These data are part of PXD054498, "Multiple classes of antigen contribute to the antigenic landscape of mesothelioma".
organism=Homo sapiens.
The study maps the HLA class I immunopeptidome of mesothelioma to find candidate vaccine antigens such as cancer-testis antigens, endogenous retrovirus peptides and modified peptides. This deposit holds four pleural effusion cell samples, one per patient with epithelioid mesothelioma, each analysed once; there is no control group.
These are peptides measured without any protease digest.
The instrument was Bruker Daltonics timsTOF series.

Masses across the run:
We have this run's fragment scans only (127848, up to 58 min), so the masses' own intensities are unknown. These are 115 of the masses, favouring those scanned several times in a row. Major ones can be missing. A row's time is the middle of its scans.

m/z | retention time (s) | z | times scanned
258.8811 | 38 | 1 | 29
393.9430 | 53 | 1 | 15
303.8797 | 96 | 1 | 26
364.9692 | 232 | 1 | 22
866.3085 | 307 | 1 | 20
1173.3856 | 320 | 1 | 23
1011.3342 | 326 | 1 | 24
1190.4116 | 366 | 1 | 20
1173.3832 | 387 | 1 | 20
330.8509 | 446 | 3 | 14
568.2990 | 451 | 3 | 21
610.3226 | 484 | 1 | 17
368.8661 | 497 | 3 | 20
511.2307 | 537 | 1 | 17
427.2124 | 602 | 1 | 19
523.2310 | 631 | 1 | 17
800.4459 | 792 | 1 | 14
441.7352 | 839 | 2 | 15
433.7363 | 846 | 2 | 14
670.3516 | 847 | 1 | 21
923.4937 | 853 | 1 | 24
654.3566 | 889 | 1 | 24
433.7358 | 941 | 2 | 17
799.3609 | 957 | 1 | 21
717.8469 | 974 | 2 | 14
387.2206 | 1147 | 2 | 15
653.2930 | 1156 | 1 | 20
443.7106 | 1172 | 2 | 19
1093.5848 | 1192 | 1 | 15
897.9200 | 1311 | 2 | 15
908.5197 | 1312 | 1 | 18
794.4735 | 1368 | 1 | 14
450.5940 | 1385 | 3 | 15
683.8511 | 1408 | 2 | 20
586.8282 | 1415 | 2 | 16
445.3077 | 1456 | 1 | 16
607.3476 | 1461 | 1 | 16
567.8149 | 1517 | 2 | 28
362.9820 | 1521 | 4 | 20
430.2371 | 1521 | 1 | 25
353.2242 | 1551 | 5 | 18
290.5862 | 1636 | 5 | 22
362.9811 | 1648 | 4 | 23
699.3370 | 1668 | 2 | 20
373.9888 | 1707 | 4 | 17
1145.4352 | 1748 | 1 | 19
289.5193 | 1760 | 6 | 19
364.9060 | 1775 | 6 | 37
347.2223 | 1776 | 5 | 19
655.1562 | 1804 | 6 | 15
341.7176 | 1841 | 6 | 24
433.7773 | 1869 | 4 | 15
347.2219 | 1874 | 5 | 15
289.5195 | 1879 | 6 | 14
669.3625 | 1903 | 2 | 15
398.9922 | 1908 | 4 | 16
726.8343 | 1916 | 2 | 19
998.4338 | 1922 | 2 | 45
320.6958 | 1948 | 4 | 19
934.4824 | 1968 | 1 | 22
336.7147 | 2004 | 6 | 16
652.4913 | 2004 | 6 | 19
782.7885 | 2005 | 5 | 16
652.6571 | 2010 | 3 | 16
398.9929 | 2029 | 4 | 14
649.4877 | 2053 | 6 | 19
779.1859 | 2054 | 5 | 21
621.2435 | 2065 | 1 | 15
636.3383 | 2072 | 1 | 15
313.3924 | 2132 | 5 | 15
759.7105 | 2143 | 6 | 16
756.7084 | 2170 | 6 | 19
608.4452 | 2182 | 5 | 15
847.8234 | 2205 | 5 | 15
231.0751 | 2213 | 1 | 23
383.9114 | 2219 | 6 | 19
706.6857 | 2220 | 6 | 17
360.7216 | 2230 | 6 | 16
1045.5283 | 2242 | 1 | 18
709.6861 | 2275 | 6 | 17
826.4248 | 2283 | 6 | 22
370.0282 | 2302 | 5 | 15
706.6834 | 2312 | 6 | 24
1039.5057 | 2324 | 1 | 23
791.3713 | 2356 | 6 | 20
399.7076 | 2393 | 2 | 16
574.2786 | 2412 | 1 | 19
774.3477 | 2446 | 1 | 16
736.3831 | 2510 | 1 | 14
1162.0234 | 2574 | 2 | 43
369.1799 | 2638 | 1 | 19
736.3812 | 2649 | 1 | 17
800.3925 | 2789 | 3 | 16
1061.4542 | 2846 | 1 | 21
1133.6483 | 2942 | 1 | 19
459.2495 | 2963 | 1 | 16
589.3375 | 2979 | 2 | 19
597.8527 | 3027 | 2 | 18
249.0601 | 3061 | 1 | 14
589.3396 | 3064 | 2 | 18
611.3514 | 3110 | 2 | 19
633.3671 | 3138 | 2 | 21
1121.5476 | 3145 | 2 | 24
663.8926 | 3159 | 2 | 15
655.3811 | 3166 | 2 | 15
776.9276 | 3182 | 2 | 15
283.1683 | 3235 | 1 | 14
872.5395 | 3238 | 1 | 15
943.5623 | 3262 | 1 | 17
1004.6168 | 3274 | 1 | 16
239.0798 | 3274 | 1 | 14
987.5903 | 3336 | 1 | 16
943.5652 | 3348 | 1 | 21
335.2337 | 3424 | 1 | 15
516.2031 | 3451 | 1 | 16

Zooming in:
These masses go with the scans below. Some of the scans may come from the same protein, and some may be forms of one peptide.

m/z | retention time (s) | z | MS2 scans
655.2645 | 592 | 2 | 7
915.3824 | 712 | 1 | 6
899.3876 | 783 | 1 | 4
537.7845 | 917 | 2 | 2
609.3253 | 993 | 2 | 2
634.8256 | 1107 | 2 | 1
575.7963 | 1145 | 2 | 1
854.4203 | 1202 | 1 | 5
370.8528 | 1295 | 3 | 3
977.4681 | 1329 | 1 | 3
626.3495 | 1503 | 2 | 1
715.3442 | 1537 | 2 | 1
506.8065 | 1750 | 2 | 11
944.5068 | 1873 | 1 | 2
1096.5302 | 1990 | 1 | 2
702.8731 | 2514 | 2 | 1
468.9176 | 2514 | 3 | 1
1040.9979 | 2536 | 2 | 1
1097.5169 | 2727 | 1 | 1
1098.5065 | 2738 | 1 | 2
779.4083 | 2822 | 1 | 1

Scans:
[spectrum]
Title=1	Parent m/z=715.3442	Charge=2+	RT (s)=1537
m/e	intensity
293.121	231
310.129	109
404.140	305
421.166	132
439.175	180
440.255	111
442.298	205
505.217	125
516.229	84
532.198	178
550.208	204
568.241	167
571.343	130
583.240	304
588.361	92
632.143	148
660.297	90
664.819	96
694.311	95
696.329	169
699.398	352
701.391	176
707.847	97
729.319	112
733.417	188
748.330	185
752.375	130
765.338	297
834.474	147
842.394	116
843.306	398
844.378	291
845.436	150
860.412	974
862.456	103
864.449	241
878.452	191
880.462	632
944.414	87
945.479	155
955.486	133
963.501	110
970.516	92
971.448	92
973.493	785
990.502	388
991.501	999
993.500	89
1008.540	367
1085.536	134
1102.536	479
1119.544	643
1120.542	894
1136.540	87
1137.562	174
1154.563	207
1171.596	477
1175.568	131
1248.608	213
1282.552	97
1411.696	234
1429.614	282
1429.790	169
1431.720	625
Best match: EEYQKSLLEQY, probability 99%
Ion assignments:
310.13  y2
439.18  y3
752.38  y6
880.46  y7
1008.54  y8
1171.60  y9
550.21  b4
765.34  b6
878.45  b7
991.50  b8
1120.54  b9
1248.61  b10
293.12  y2-NH3
421.17  y3-H2O
862.46  y7-H2O
990.50  y8-H2O
1154.56  y9-NH3
404.14  b3-H2O
532.20  b4-H2O
660.30  b5-H2O
748.33  b6-NH3
860.41  b7-H2O
973.49  b8-H2O
1102.54  b9-H2O
963.50  a8
442.30  int(KSLL)

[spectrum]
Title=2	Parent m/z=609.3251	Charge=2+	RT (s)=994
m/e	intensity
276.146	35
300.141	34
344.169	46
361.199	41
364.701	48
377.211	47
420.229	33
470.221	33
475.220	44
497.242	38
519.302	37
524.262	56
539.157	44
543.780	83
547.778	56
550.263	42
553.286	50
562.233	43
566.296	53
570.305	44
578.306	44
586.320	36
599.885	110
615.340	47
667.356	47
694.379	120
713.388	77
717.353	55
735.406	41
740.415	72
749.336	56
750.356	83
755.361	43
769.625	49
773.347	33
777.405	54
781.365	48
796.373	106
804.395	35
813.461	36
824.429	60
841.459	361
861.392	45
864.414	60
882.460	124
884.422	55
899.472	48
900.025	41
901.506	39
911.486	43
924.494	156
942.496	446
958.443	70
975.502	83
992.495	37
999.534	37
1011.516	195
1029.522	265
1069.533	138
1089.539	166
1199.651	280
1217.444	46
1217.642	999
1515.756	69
Best match: KPKNPEFTSGL, probability 99%
Ion assignments:
276.15  y3
377.21  y4
524.26  y5
750.36  y7
864.41  y8
992.50  y9
1089.54  y10
694.38  b6
841.46  b7
942.50  b8
1029.52  b9
543.78  b10++
975.50  y9-NH3
824.43  b7-NH3
924.49  b8-H2O
1011.52  b9-H2O
1069.53  b10-NH3
813.46  a7
1217.64  precursor
475.22  int(PEFT)

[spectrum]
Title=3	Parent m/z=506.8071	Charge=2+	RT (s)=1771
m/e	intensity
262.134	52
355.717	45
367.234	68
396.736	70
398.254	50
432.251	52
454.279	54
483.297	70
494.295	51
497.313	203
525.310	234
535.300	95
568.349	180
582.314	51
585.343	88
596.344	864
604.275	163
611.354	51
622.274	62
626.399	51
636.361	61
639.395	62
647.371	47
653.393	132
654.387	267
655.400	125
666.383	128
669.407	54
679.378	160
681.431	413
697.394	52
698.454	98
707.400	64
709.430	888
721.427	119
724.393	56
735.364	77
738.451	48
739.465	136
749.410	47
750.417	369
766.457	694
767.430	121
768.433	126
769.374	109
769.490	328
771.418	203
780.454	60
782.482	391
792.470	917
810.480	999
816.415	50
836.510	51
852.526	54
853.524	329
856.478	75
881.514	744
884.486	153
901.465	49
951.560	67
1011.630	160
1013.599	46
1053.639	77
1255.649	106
Best match: no reliable match
Part of the spectrum fits: APRTVALTAL, charge 2, m/z 506.81; its peaks: b5 525.31, b6 596.34, b7 709.43, b8 810.48, b9 881.51

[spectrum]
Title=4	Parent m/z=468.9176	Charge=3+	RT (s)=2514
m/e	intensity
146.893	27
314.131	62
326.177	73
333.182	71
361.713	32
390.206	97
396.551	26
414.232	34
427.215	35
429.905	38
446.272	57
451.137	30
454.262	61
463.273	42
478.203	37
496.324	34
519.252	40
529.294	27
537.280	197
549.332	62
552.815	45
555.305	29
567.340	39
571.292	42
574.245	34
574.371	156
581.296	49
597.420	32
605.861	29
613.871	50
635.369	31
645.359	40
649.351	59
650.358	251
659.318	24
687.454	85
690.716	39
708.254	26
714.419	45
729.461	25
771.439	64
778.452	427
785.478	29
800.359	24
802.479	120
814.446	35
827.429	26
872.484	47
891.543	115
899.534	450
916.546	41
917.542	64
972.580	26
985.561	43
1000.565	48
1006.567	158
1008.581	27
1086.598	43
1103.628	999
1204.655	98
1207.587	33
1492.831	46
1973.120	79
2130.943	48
Best match: AETPDIKLFGKW, probability 99%
Ion assignments:
333.18  y2
390.21  y3
537.28  y4
650.36  y5
778.45  y6
891.54  y7
446.27  y7++
1006.57  y8
1103.63  y9
1204.66  y10
1086.60  y9-NH3
314.13  int(TPD)
427.22  int(TPDI)
454.26  int(PDIK)
567.34  int(PDIKL)
714.42  int(PDIKLF)

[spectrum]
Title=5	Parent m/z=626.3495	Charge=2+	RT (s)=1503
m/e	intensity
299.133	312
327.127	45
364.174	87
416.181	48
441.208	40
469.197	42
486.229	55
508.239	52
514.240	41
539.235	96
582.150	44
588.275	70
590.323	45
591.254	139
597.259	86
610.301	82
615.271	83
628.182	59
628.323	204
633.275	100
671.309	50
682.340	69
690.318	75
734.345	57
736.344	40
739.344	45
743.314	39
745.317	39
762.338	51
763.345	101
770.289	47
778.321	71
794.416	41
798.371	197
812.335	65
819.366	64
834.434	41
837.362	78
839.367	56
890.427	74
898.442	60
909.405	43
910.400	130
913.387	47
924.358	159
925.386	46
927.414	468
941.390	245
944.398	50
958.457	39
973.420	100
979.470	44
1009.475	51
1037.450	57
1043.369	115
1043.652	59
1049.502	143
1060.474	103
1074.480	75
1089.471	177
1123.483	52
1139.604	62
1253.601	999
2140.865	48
Best match: unassigned

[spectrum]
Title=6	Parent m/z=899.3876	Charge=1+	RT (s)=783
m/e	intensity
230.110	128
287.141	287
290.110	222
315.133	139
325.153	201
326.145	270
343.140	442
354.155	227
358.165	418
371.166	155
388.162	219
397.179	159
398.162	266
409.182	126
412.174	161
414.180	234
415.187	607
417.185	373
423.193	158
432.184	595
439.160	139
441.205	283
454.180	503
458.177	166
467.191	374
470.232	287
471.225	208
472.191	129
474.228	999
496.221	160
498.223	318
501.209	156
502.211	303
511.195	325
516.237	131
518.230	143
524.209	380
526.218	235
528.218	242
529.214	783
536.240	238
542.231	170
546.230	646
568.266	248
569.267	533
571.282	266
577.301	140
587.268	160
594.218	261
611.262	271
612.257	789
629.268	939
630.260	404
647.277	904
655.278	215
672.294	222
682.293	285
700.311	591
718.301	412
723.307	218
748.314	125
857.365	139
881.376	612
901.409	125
Best match: ASQAGMTAY, probability 99%
Ion assignments:
354.16  y3
542.23  y5
287.14  b3
358.17  b4
415.19  b5
546.23  b6
647.28  b7
718.30  b8
467.19  y4-H2O
524.21  y5-H2O
723.31  y7-H2O
397.18  b5-H2O
398.16  b5-NH3
528.22  b6-H2O
529.21  b6-NH3
629.27  b7-H2O
630.26  b7-NH3
700.31  b8-H2O
518.23  a6
881.38  precursor-H2O
290.11  int(GMT)
388.16  int(QAGM)

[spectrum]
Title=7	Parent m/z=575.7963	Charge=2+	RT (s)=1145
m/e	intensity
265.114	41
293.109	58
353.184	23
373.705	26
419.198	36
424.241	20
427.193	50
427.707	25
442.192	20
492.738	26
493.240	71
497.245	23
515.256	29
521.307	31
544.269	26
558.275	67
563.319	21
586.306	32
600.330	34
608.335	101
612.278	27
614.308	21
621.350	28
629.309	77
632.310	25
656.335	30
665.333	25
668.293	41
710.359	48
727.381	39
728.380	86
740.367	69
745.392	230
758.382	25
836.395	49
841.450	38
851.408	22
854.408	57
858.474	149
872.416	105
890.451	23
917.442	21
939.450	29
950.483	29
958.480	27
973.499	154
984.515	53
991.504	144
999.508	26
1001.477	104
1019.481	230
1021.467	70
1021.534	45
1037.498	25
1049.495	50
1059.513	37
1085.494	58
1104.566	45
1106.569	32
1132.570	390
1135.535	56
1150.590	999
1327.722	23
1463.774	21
Best match: EYIHSKNFI, probability 99%
Ion assignments:
521.31  y4
608.34  y5
745.39  y6
858.47  y7
1021.53  y8
293.11  b2
758.38  b6
872.42  b7
1019.48  b8
727.38  y6-H2O
841.45  y7-NH3
612.28  b5-H2O
740.37  b6-H2O
854.41  b7-H2O
427.71  b7-H2O++
1001.48  b8-H2O
265.11  a2
1150.59  precursor
353.18  int(HSK)

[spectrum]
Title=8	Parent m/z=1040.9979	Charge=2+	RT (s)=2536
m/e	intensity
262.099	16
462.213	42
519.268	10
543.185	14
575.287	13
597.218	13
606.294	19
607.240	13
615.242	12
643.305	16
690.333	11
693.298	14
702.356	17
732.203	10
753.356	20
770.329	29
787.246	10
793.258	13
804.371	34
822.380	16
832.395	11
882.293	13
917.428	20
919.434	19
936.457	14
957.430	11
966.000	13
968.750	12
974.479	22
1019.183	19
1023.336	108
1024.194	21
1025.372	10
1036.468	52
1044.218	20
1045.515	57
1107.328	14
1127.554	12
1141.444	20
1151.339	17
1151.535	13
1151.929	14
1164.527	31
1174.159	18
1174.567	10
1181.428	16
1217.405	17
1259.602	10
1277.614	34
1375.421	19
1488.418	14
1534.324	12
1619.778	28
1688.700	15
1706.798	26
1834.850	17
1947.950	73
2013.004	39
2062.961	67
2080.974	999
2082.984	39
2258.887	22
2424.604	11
Best match: FGKWSTDDVQINDISLQD, probability 99%
Ion assignments:
262.10  y2
462.21  y4
575.29  y5
690.33  y6
804.37  y7
917.43  y8
1045.52  y9
1259.60  y11
519.27  b4
606.29  b5
822.38  b7
1036.47  b9
1164.53  b10
1277.61  b11
1619.78  b14
1706.80  b15
1947.95  b17
974.48  b17++
1127.55  y10-NH3
2080.97  precursor

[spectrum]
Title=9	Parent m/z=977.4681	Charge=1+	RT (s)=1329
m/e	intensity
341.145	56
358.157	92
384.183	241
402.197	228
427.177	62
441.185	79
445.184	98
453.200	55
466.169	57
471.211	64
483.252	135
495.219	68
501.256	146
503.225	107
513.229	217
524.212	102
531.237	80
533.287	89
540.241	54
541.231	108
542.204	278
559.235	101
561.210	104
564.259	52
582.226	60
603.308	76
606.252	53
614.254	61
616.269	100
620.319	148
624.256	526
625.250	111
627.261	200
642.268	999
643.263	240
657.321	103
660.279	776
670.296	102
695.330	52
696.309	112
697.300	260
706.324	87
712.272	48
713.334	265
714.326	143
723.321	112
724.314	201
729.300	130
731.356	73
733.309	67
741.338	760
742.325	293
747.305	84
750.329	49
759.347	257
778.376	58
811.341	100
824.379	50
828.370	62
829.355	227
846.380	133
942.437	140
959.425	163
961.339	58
Best match: EEVSNTVSI, probability 99%
Ion assignments:
533.29  y5
620.32  y6
358.16  b3
445.18  b4
559.24  b5
660.28  b6
759.35  b7
846.38  b8
427.18  b4-H2O
541.23  b5-H2O
542.20  b5-NH3
642.27  b6-H2O
643.26  b6-NH3
741.34  b7-H2O
742.33  b7-NH3
828.37  b8-H2O
829.36  b8-NH3
531.24  a5
731.36  a7
402.20  int(VSNT)

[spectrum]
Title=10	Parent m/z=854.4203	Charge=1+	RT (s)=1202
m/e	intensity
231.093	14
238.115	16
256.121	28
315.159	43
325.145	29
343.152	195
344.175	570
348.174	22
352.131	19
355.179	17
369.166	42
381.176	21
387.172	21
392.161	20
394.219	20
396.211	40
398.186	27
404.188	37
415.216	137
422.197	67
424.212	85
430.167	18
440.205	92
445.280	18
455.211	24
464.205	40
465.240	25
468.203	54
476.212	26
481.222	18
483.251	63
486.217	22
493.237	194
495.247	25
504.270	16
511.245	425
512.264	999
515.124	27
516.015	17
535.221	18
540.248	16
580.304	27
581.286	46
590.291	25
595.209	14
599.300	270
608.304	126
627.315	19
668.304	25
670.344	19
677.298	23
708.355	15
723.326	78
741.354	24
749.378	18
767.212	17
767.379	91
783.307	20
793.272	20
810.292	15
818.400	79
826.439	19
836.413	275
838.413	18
Best match: SPASPAPDL, probability 99%
Ion assignments:
344.18  y3
415.22  y4
512.26  y5
599.30  y6
670.34  y7
767.38  y8
256.12  b3
343.15  b4
440.21  b5
511.25  b6
608.30  b7
723.33  b8
581.29  y6-H2O
749.38  y8-H2O
325.15  b4-H2O
422.20  b5-H2O
493.24  b6-H2O
590.29  b7-H2O
315.16  a4
483.25  a6
580.30  a7
836.41  precursor-H2O
381.18  int(PAPD)
424.21  int(PASPA)

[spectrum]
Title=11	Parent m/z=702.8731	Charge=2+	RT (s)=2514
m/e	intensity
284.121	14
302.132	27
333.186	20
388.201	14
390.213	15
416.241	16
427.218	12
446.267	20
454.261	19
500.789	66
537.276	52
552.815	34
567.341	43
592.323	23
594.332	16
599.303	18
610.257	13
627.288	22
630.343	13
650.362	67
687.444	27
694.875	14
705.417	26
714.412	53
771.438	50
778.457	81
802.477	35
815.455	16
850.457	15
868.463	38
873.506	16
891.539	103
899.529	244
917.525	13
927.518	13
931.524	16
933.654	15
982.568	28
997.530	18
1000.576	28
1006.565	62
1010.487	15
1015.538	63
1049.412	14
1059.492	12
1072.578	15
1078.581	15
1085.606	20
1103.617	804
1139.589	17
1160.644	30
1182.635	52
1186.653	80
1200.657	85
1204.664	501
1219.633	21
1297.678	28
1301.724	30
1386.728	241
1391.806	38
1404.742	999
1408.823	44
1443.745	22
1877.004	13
Same neutral mass as scan 4, in a different charge state and at about the same time. Recurring here: scan 4's y4, y5, y6, y7, y7++, y8, y9 and y10.
Best match: AETPDIKLFGKW, probability 99%
Ion assignments:
333.19  y2
390.21  y3
537.28  y4
650.36  y5
778.46  y6
891.54  y7
446.27  y7++
1006.57  y8
1103.62  y9
1204.66  y10
302.13  b3
627.29  b6
868.46  b8
1015.54  b9
1200.66  b11
1085.61  y9-H2O
1186.65  y10-H2O
594.33  y10-NH3++
284.12  b3-H2O
850.46  b8-H2O
997.53  b9-H2O
1182.64  b11-H2O
592.32  b11-NH3++
599.30  a6
1404.74  precursor
427.22  int(TPDI)
454.26  int(PDIK)
567.34  int(PDIKL)
714.41  int(PDIKLF)

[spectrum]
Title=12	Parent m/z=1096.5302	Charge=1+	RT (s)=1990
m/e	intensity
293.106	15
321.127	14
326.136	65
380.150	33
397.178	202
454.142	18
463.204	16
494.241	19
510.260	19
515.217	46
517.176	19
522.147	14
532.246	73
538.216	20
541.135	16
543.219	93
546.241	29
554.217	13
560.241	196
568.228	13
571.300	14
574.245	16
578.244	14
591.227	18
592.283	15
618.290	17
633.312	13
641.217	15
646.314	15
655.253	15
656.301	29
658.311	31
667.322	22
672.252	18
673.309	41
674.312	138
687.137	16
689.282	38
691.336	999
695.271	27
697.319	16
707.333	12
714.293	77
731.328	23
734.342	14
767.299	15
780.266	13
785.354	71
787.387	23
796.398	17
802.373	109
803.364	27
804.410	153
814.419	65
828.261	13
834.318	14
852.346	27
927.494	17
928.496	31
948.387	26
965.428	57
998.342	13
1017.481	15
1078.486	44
Best match: EYIPNNAYL, probability 99%
Ion assignments:
691.34  y6
804.41  y7
293.11  b2
731.33  b6
802.37  b7
965.43  b8
463.20  y4-NH3
674.31  y6-NH3
787.39  y7-NH3
714.29  b6-NH3
785.35  b7-NH3
948.39  b8-NH3
1078.49  precursor-H2O
397.18  int(PNNA)
560.24  int(PNNAY)
803.36  b7 isotope

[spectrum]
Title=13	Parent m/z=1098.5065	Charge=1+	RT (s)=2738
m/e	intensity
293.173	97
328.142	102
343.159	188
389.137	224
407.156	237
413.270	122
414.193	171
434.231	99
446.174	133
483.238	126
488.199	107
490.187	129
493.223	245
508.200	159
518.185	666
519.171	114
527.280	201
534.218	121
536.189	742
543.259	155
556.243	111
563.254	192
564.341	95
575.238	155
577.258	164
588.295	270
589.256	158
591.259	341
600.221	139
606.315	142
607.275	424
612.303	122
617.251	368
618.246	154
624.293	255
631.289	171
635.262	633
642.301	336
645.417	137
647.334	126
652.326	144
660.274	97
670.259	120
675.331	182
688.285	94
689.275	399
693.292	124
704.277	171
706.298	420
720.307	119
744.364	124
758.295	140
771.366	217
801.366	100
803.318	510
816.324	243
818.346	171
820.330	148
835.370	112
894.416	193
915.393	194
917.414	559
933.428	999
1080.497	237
Best match: EYNEVANLF, probability 99%
Ion assignments:
407.16  b3
536.19  b4
635.26  b5
706.30  b6
820.33  b7
933.43  b8
675.33  y6-NH3
518.19  b4-H2O
519.17  b4-NH3
617.25  b5-H2O
618.25  b5-NH3
688.29  b6-H2O
689.28  b6-NH3
803.32  b7-NH3
915.39  b8-H2O
508.20  a4
607.28  a5
1080.50  precursor-H2O
343.16  int(NEV)
414.19  int(NEVA)

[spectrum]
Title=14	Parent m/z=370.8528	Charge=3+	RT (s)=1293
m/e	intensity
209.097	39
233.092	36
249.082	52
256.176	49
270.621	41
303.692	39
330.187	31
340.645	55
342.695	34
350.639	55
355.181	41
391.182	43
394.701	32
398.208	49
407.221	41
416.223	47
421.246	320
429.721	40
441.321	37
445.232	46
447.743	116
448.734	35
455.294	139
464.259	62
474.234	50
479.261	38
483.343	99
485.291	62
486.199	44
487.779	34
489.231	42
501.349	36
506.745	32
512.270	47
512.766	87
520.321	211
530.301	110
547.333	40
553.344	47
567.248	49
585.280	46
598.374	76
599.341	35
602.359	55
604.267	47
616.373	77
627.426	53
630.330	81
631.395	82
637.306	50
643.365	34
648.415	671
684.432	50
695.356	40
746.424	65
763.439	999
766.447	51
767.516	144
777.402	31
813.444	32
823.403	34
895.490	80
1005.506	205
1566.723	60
Best match: SEMDKVRVF, probability 99%
Ion assignments:
520.32  y4
648.42  y5
763.44  y6
447.74  y7++
512.27  y8++
631.40  y5-NH3
1005.51  y8-H2O
256.18  int(VR)
474.23  int(MDKV)
483.34  int(KVRV)

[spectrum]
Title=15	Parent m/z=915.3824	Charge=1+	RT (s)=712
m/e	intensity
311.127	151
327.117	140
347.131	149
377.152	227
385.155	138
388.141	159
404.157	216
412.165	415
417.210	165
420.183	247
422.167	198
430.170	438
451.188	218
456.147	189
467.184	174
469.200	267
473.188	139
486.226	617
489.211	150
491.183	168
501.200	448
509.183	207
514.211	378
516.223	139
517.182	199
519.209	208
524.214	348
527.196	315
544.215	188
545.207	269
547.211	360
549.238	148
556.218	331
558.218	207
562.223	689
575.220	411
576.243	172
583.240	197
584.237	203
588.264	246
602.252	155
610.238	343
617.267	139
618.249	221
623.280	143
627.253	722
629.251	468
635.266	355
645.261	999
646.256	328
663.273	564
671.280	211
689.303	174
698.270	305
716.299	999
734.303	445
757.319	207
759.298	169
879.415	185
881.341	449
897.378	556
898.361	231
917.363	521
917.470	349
Best match: ASQSGMTAY, probability 45%; ASQAGM[+15.9949]TAY, probability 45%
More than one peptide fits the precursor and some of the fragments.
Ion assignments under the best match:
629.25  y6
757.32  y7
562.22  b6
663.27  b7
734.30  b8
467.18  y4-H2O
524.21  y5-H2O
544.22  b6-H2O
545.21  b6-NH3
645.26  b7-H2O
646.26  b7-NH3
716.30  b8-H2O
635.27  a7
897.38  precursor-H2O
898.36  precursor-NH3
404.16  int(QSGM)

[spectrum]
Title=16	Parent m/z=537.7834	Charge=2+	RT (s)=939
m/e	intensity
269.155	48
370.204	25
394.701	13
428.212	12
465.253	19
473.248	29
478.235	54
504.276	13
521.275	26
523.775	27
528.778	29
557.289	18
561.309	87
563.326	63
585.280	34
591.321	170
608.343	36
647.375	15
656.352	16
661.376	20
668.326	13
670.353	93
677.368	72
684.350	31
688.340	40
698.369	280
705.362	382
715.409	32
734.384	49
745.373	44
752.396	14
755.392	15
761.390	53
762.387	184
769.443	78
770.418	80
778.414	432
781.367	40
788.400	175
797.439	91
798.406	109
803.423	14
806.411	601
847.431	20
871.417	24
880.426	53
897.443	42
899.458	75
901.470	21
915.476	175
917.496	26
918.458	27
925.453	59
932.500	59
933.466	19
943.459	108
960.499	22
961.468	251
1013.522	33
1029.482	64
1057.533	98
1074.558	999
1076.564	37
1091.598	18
Best match: RYASINTHL, probability 99%
Ion assignments:
269.16  y2
370.20  y3
684.35  y6
755.39  y7
918.46  y8
478.24  b4
591.32  b5
705.36  b6
806.41  b7
943.46  b8
688.34  b6-NH3
788.40  b7-H2O
394.70  b7-H2O++
925.45  b8-H2O
563.33  a5
677.37  a6
778.41  a7
915.48  a8
528.78  precursor-H2O++
1074.56  precursor

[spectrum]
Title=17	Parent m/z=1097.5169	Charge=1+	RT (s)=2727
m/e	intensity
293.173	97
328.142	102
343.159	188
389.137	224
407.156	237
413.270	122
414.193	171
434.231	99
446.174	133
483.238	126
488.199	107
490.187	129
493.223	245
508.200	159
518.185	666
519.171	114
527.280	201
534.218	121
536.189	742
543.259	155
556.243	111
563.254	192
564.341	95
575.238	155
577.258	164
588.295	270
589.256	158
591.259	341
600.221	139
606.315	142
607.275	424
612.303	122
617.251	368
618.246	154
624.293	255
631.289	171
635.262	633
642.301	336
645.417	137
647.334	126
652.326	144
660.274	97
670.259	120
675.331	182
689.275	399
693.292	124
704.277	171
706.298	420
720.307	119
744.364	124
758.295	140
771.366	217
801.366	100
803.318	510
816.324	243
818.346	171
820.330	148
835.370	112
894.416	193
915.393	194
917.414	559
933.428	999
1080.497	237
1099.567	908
Against scan 13, this peptide measures about 0.99 Da lighter. Recurring here: that scan's b3, b4, b5, b6, b7 and b8.
Best match: EYNEVANLF-[-0.9840], probability 99%
Ion assignments:
407.16  b3
536.19  b4
635.26  b5
706.30  b6
820.33  b7
933.43  b8
518.19  b4-H2O
519.17  b4-NH3
617.25  b5-H2O
618.25  b5-NH3
689.28  b6-NH3
803.32  b7-NH3
915.39  b8-H2O
508.20  a4
607.28  a5
1080.50  precursor-NH3
343.16  int(NEV)
414.19  int(NEVA)

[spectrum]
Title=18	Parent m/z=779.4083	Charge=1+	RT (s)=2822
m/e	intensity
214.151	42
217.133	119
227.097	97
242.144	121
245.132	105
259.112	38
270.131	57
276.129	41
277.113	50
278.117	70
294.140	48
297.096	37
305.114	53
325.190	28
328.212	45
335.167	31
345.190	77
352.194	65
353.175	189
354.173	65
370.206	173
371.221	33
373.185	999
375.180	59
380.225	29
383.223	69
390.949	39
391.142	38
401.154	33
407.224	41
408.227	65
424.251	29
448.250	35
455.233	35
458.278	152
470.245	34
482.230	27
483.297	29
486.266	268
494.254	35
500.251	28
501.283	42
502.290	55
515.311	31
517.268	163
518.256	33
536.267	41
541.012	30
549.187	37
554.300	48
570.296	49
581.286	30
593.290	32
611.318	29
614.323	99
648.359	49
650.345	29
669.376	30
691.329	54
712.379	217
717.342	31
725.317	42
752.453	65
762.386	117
Best match: MQLLGAF, probability 55%; MLAGLAGF, probability 35%
More than one peptide fits the precursor and some of the fragments.
Ion assignments under the best match:
294.14  y3
407.22  y4
648.36  y6
373.19  b3
486.27  b4
614.32  b6
276.13  y3-H2O
345.19  a3
458.28  a4
242.14  int(LGA)

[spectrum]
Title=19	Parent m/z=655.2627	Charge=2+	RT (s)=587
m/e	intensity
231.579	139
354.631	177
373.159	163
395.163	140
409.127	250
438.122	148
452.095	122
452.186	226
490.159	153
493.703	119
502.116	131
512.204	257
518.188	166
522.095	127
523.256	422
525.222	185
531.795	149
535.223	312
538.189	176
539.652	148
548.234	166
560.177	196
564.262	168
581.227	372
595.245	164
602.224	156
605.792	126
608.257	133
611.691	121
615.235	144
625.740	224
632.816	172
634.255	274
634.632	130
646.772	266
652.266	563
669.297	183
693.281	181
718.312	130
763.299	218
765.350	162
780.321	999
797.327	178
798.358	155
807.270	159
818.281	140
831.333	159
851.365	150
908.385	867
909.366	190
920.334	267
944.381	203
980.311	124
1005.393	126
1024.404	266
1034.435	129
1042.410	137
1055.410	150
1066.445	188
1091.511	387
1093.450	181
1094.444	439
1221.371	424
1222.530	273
Best match: none found

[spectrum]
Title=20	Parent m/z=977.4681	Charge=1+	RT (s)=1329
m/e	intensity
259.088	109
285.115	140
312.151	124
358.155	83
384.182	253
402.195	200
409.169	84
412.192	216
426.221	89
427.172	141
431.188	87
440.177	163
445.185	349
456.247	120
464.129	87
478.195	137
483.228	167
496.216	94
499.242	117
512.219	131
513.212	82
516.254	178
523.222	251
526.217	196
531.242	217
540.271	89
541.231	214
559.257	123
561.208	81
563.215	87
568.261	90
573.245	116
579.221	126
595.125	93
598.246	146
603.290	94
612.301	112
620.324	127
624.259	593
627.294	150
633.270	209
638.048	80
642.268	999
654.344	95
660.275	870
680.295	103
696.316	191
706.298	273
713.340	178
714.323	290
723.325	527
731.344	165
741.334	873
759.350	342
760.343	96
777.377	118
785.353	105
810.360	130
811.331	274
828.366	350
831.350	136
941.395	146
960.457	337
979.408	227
Same precursor as scan 9 and at about the same time. Shared peaks include scan 9's b3, b4, b6, b7 and y6.
Best match: EEVSNTVSI, probability 99%
Ion assignments:
620.32  y6
259.09  b2
358.16  b3
445.19  b4
660.28  b6
759.35  b7
516.25  y5-NH3
603.29  y6-NH3
427.17  b4-H2O
541.23  b5-H2O
642.27  b6-H2O
741.33  b7-H2O
828.37  b8-H2O
731.34  a7
960.46  precursor-NH3
402.20  int(VSNT)
760.34  b7 isotope

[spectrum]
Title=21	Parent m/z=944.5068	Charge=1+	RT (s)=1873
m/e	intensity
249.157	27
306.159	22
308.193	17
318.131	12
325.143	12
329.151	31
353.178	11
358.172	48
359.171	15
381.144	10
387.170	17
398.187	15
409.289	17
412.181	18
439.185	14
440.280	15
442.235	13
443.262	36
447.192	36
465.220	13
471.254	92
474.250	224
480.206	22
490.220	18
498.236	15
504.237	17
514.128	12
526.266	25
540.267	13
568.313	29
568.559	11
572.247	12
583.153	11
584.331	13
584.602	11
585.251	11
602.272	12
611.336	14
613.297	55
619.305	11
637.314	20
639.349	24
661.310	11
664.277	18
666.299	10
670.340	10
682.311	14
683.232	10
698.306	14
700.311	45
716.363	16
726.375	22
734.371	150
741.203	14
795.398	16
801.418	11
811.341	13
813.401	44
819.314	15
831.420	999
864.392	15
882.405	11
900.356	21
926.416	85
Best match: IPPYPASSL, probability 99%
Ion assignments:
306.16  y3
474.25  y5
637.31  y6
734.37  y7
831.42  y8
308.19  b3
471.25  b4
568.31  b5
639.35  b6
726.38  b7
813.40  b8
619.31  y6-H2O
716.36  y7-H2O
795.40  b8-H2O
443.26  a4
358.17  int(PPY)
526.27  int(PPYPA)
613.30  int(PPYPAS)
359.17  int(PPY) isotope

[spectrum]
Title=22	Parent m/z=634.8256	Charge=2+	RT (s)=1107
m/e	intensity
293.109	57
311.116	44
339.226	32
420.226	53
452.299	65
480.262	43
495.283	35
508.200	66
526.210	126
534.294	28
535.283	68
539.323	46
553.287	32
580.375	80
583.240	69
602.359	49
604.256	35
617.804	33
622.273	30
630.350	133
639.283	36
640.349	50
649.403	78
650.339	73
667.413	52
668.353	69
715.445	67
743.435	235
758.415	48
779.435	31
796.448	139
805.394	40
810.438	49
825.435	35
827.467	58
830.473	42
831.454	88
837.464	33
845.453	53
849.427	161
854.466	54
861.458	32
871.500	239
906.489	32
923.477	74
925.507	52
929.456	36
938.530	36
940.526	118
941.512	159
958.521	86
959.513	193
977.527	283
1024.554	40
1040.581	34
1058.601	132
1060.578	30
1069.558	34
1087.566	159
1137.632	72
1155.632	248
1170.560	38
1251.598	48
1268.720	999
Best match: YQKPIIQSEY, probability 99%
Ion assignments:
311.12  y2
526.21  y4
639.28  y5
849.43  y7
977.53  y8
553.29  y9++
420.23  b3
630.35  b5
743.44  b6
871.50  b7
958.52  b8
1087.57  b9
293.11  y2-H2O
508.20  y4-H2O
622.27  y5-NH3
959.51  y8-H2O
480.26  y8-H2O++
854.47  b7-NH3
940.53  b8-H2O
941.51  b8-NH3
1069.56  b9-H2O
535.28  b9-H2O++
602.36  a5
715.45  a6
668.35  int(PIIQSE)

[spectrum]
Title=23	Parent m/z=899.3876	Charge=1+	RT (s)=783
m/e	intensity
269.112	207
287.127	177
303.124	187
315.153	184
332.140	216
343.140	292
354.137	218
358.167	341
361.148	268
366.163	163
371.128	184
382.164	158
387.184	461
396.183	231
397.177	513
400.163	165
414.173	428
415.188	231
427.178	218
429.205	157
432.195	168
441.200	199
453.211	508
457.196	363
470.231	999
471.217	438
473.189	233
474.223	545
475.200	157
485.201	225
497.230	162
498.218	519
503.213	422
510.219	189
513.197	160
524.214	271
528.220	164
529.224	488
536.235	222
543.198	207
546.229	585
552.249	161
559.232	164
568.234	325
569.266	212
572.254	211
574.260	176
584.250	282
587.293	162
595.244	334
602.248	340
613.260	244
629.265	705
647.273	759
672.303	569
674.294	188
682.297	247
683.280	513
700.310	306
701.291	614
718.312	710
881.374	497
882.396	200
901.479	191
The same precursor as scan 6 and at about the same time. Recurring here: that scan's b4, b5, b6, b7 and b8.
Best match: ASQAGMTAY, probability 99%
Ion assignments:
485.20  y4
613.26  y6
287.13  b3
358.17  b4
415.19  b5
546.23  b6
647.27  b7
718.31  b8
524.21  y5-H2O
595.24  y6-H2O
397.18  b5-H2O
528.22  b6-H2O
629.27  b7-H2O
700.31  b8-H2O
701.29  b8-NH3
881.37  precursor-H2O
361.15  int(AGMT)

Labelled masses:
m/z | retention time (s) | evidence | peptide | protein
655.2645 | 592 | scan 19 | unlabelled | -
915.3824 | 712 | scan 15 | ASQSGMTAY (only a guess) | -
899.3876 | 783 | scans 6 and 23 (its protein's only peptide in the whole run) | ASQAGMTAY | CNN3 (rests on one peptide)
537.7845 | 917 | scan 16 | RYASINTHL | CSNK1D (or a close relative)
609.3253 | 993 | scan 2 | KPKNPEFTSGL | IFIT2
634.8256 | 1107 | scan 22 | YQKPIIQSEY | GUSB
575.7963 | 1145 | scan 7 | EYIHSKNFI | CSNK1D (or a close relative)
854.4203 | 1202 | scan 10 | SPASPAPDL | MIDN
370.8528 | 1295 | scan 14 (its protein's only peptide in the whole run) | SEMDKVRVF | PADI4 (rests on one peptide)
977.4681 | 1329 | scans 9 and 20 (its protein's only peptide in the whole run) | EEVSNTVSI | TIPARP (rests on one peptide)
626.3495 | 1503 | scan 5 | unlabelled | -
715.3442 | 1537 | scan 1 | EEYQKSLLEQY | GUSB
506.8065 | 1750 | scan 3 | unlabelled | -
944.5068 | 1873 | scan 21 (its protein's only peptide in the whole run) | IPPYPASSL | PPFIA1 (rests on one peptide)
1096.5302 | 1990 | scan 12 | EYIPNNAYL | IFIT2
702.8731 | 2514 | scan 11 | AETPDIKLFGKW | RPS5
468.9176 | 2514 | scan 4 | AETPDIKLFGKW | RPS5
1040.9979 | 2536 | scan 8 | FGKWSTDDVQINDISLQD | RPS5
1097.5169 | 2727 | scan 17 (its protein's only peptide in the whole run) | EYNEVANLF-[-0.9840] | PARP11 (rests on one peptide)
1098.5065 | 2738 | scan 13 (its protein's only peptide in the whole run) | EYNEVANLF | PARP11 (rests on one peptide)
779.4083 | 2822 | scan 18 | MQLLGAF (uncertain) | -

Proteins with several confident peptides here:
- Scans 1 and 22: 2 peptides of Beta-glucuronidase (GUSB, P08236). These scans cover residues 532-541 and 559-569 of its 651 residues.
- Scans 2 and 12: 2 peptides of Interferon-induced protein with tetratricopeptide repeats 2 (IFIT2, P09913). These scans cover residues 168-178 and 275-283 of its 472 residues.
- Scans 4, 8 and 11: 2 peptides of Small ribosomal subunit protein uS7 (RPS5, P46782). These scans cover residues 12-37 of its 204 residues.
- Scans 7 and 16: 2 peptides of Casein kinase I isoform delta (CSNK1D, P48730). These scans cover residues 117-125 and 178-186 of its 415 residues. Each could also come from a close relative.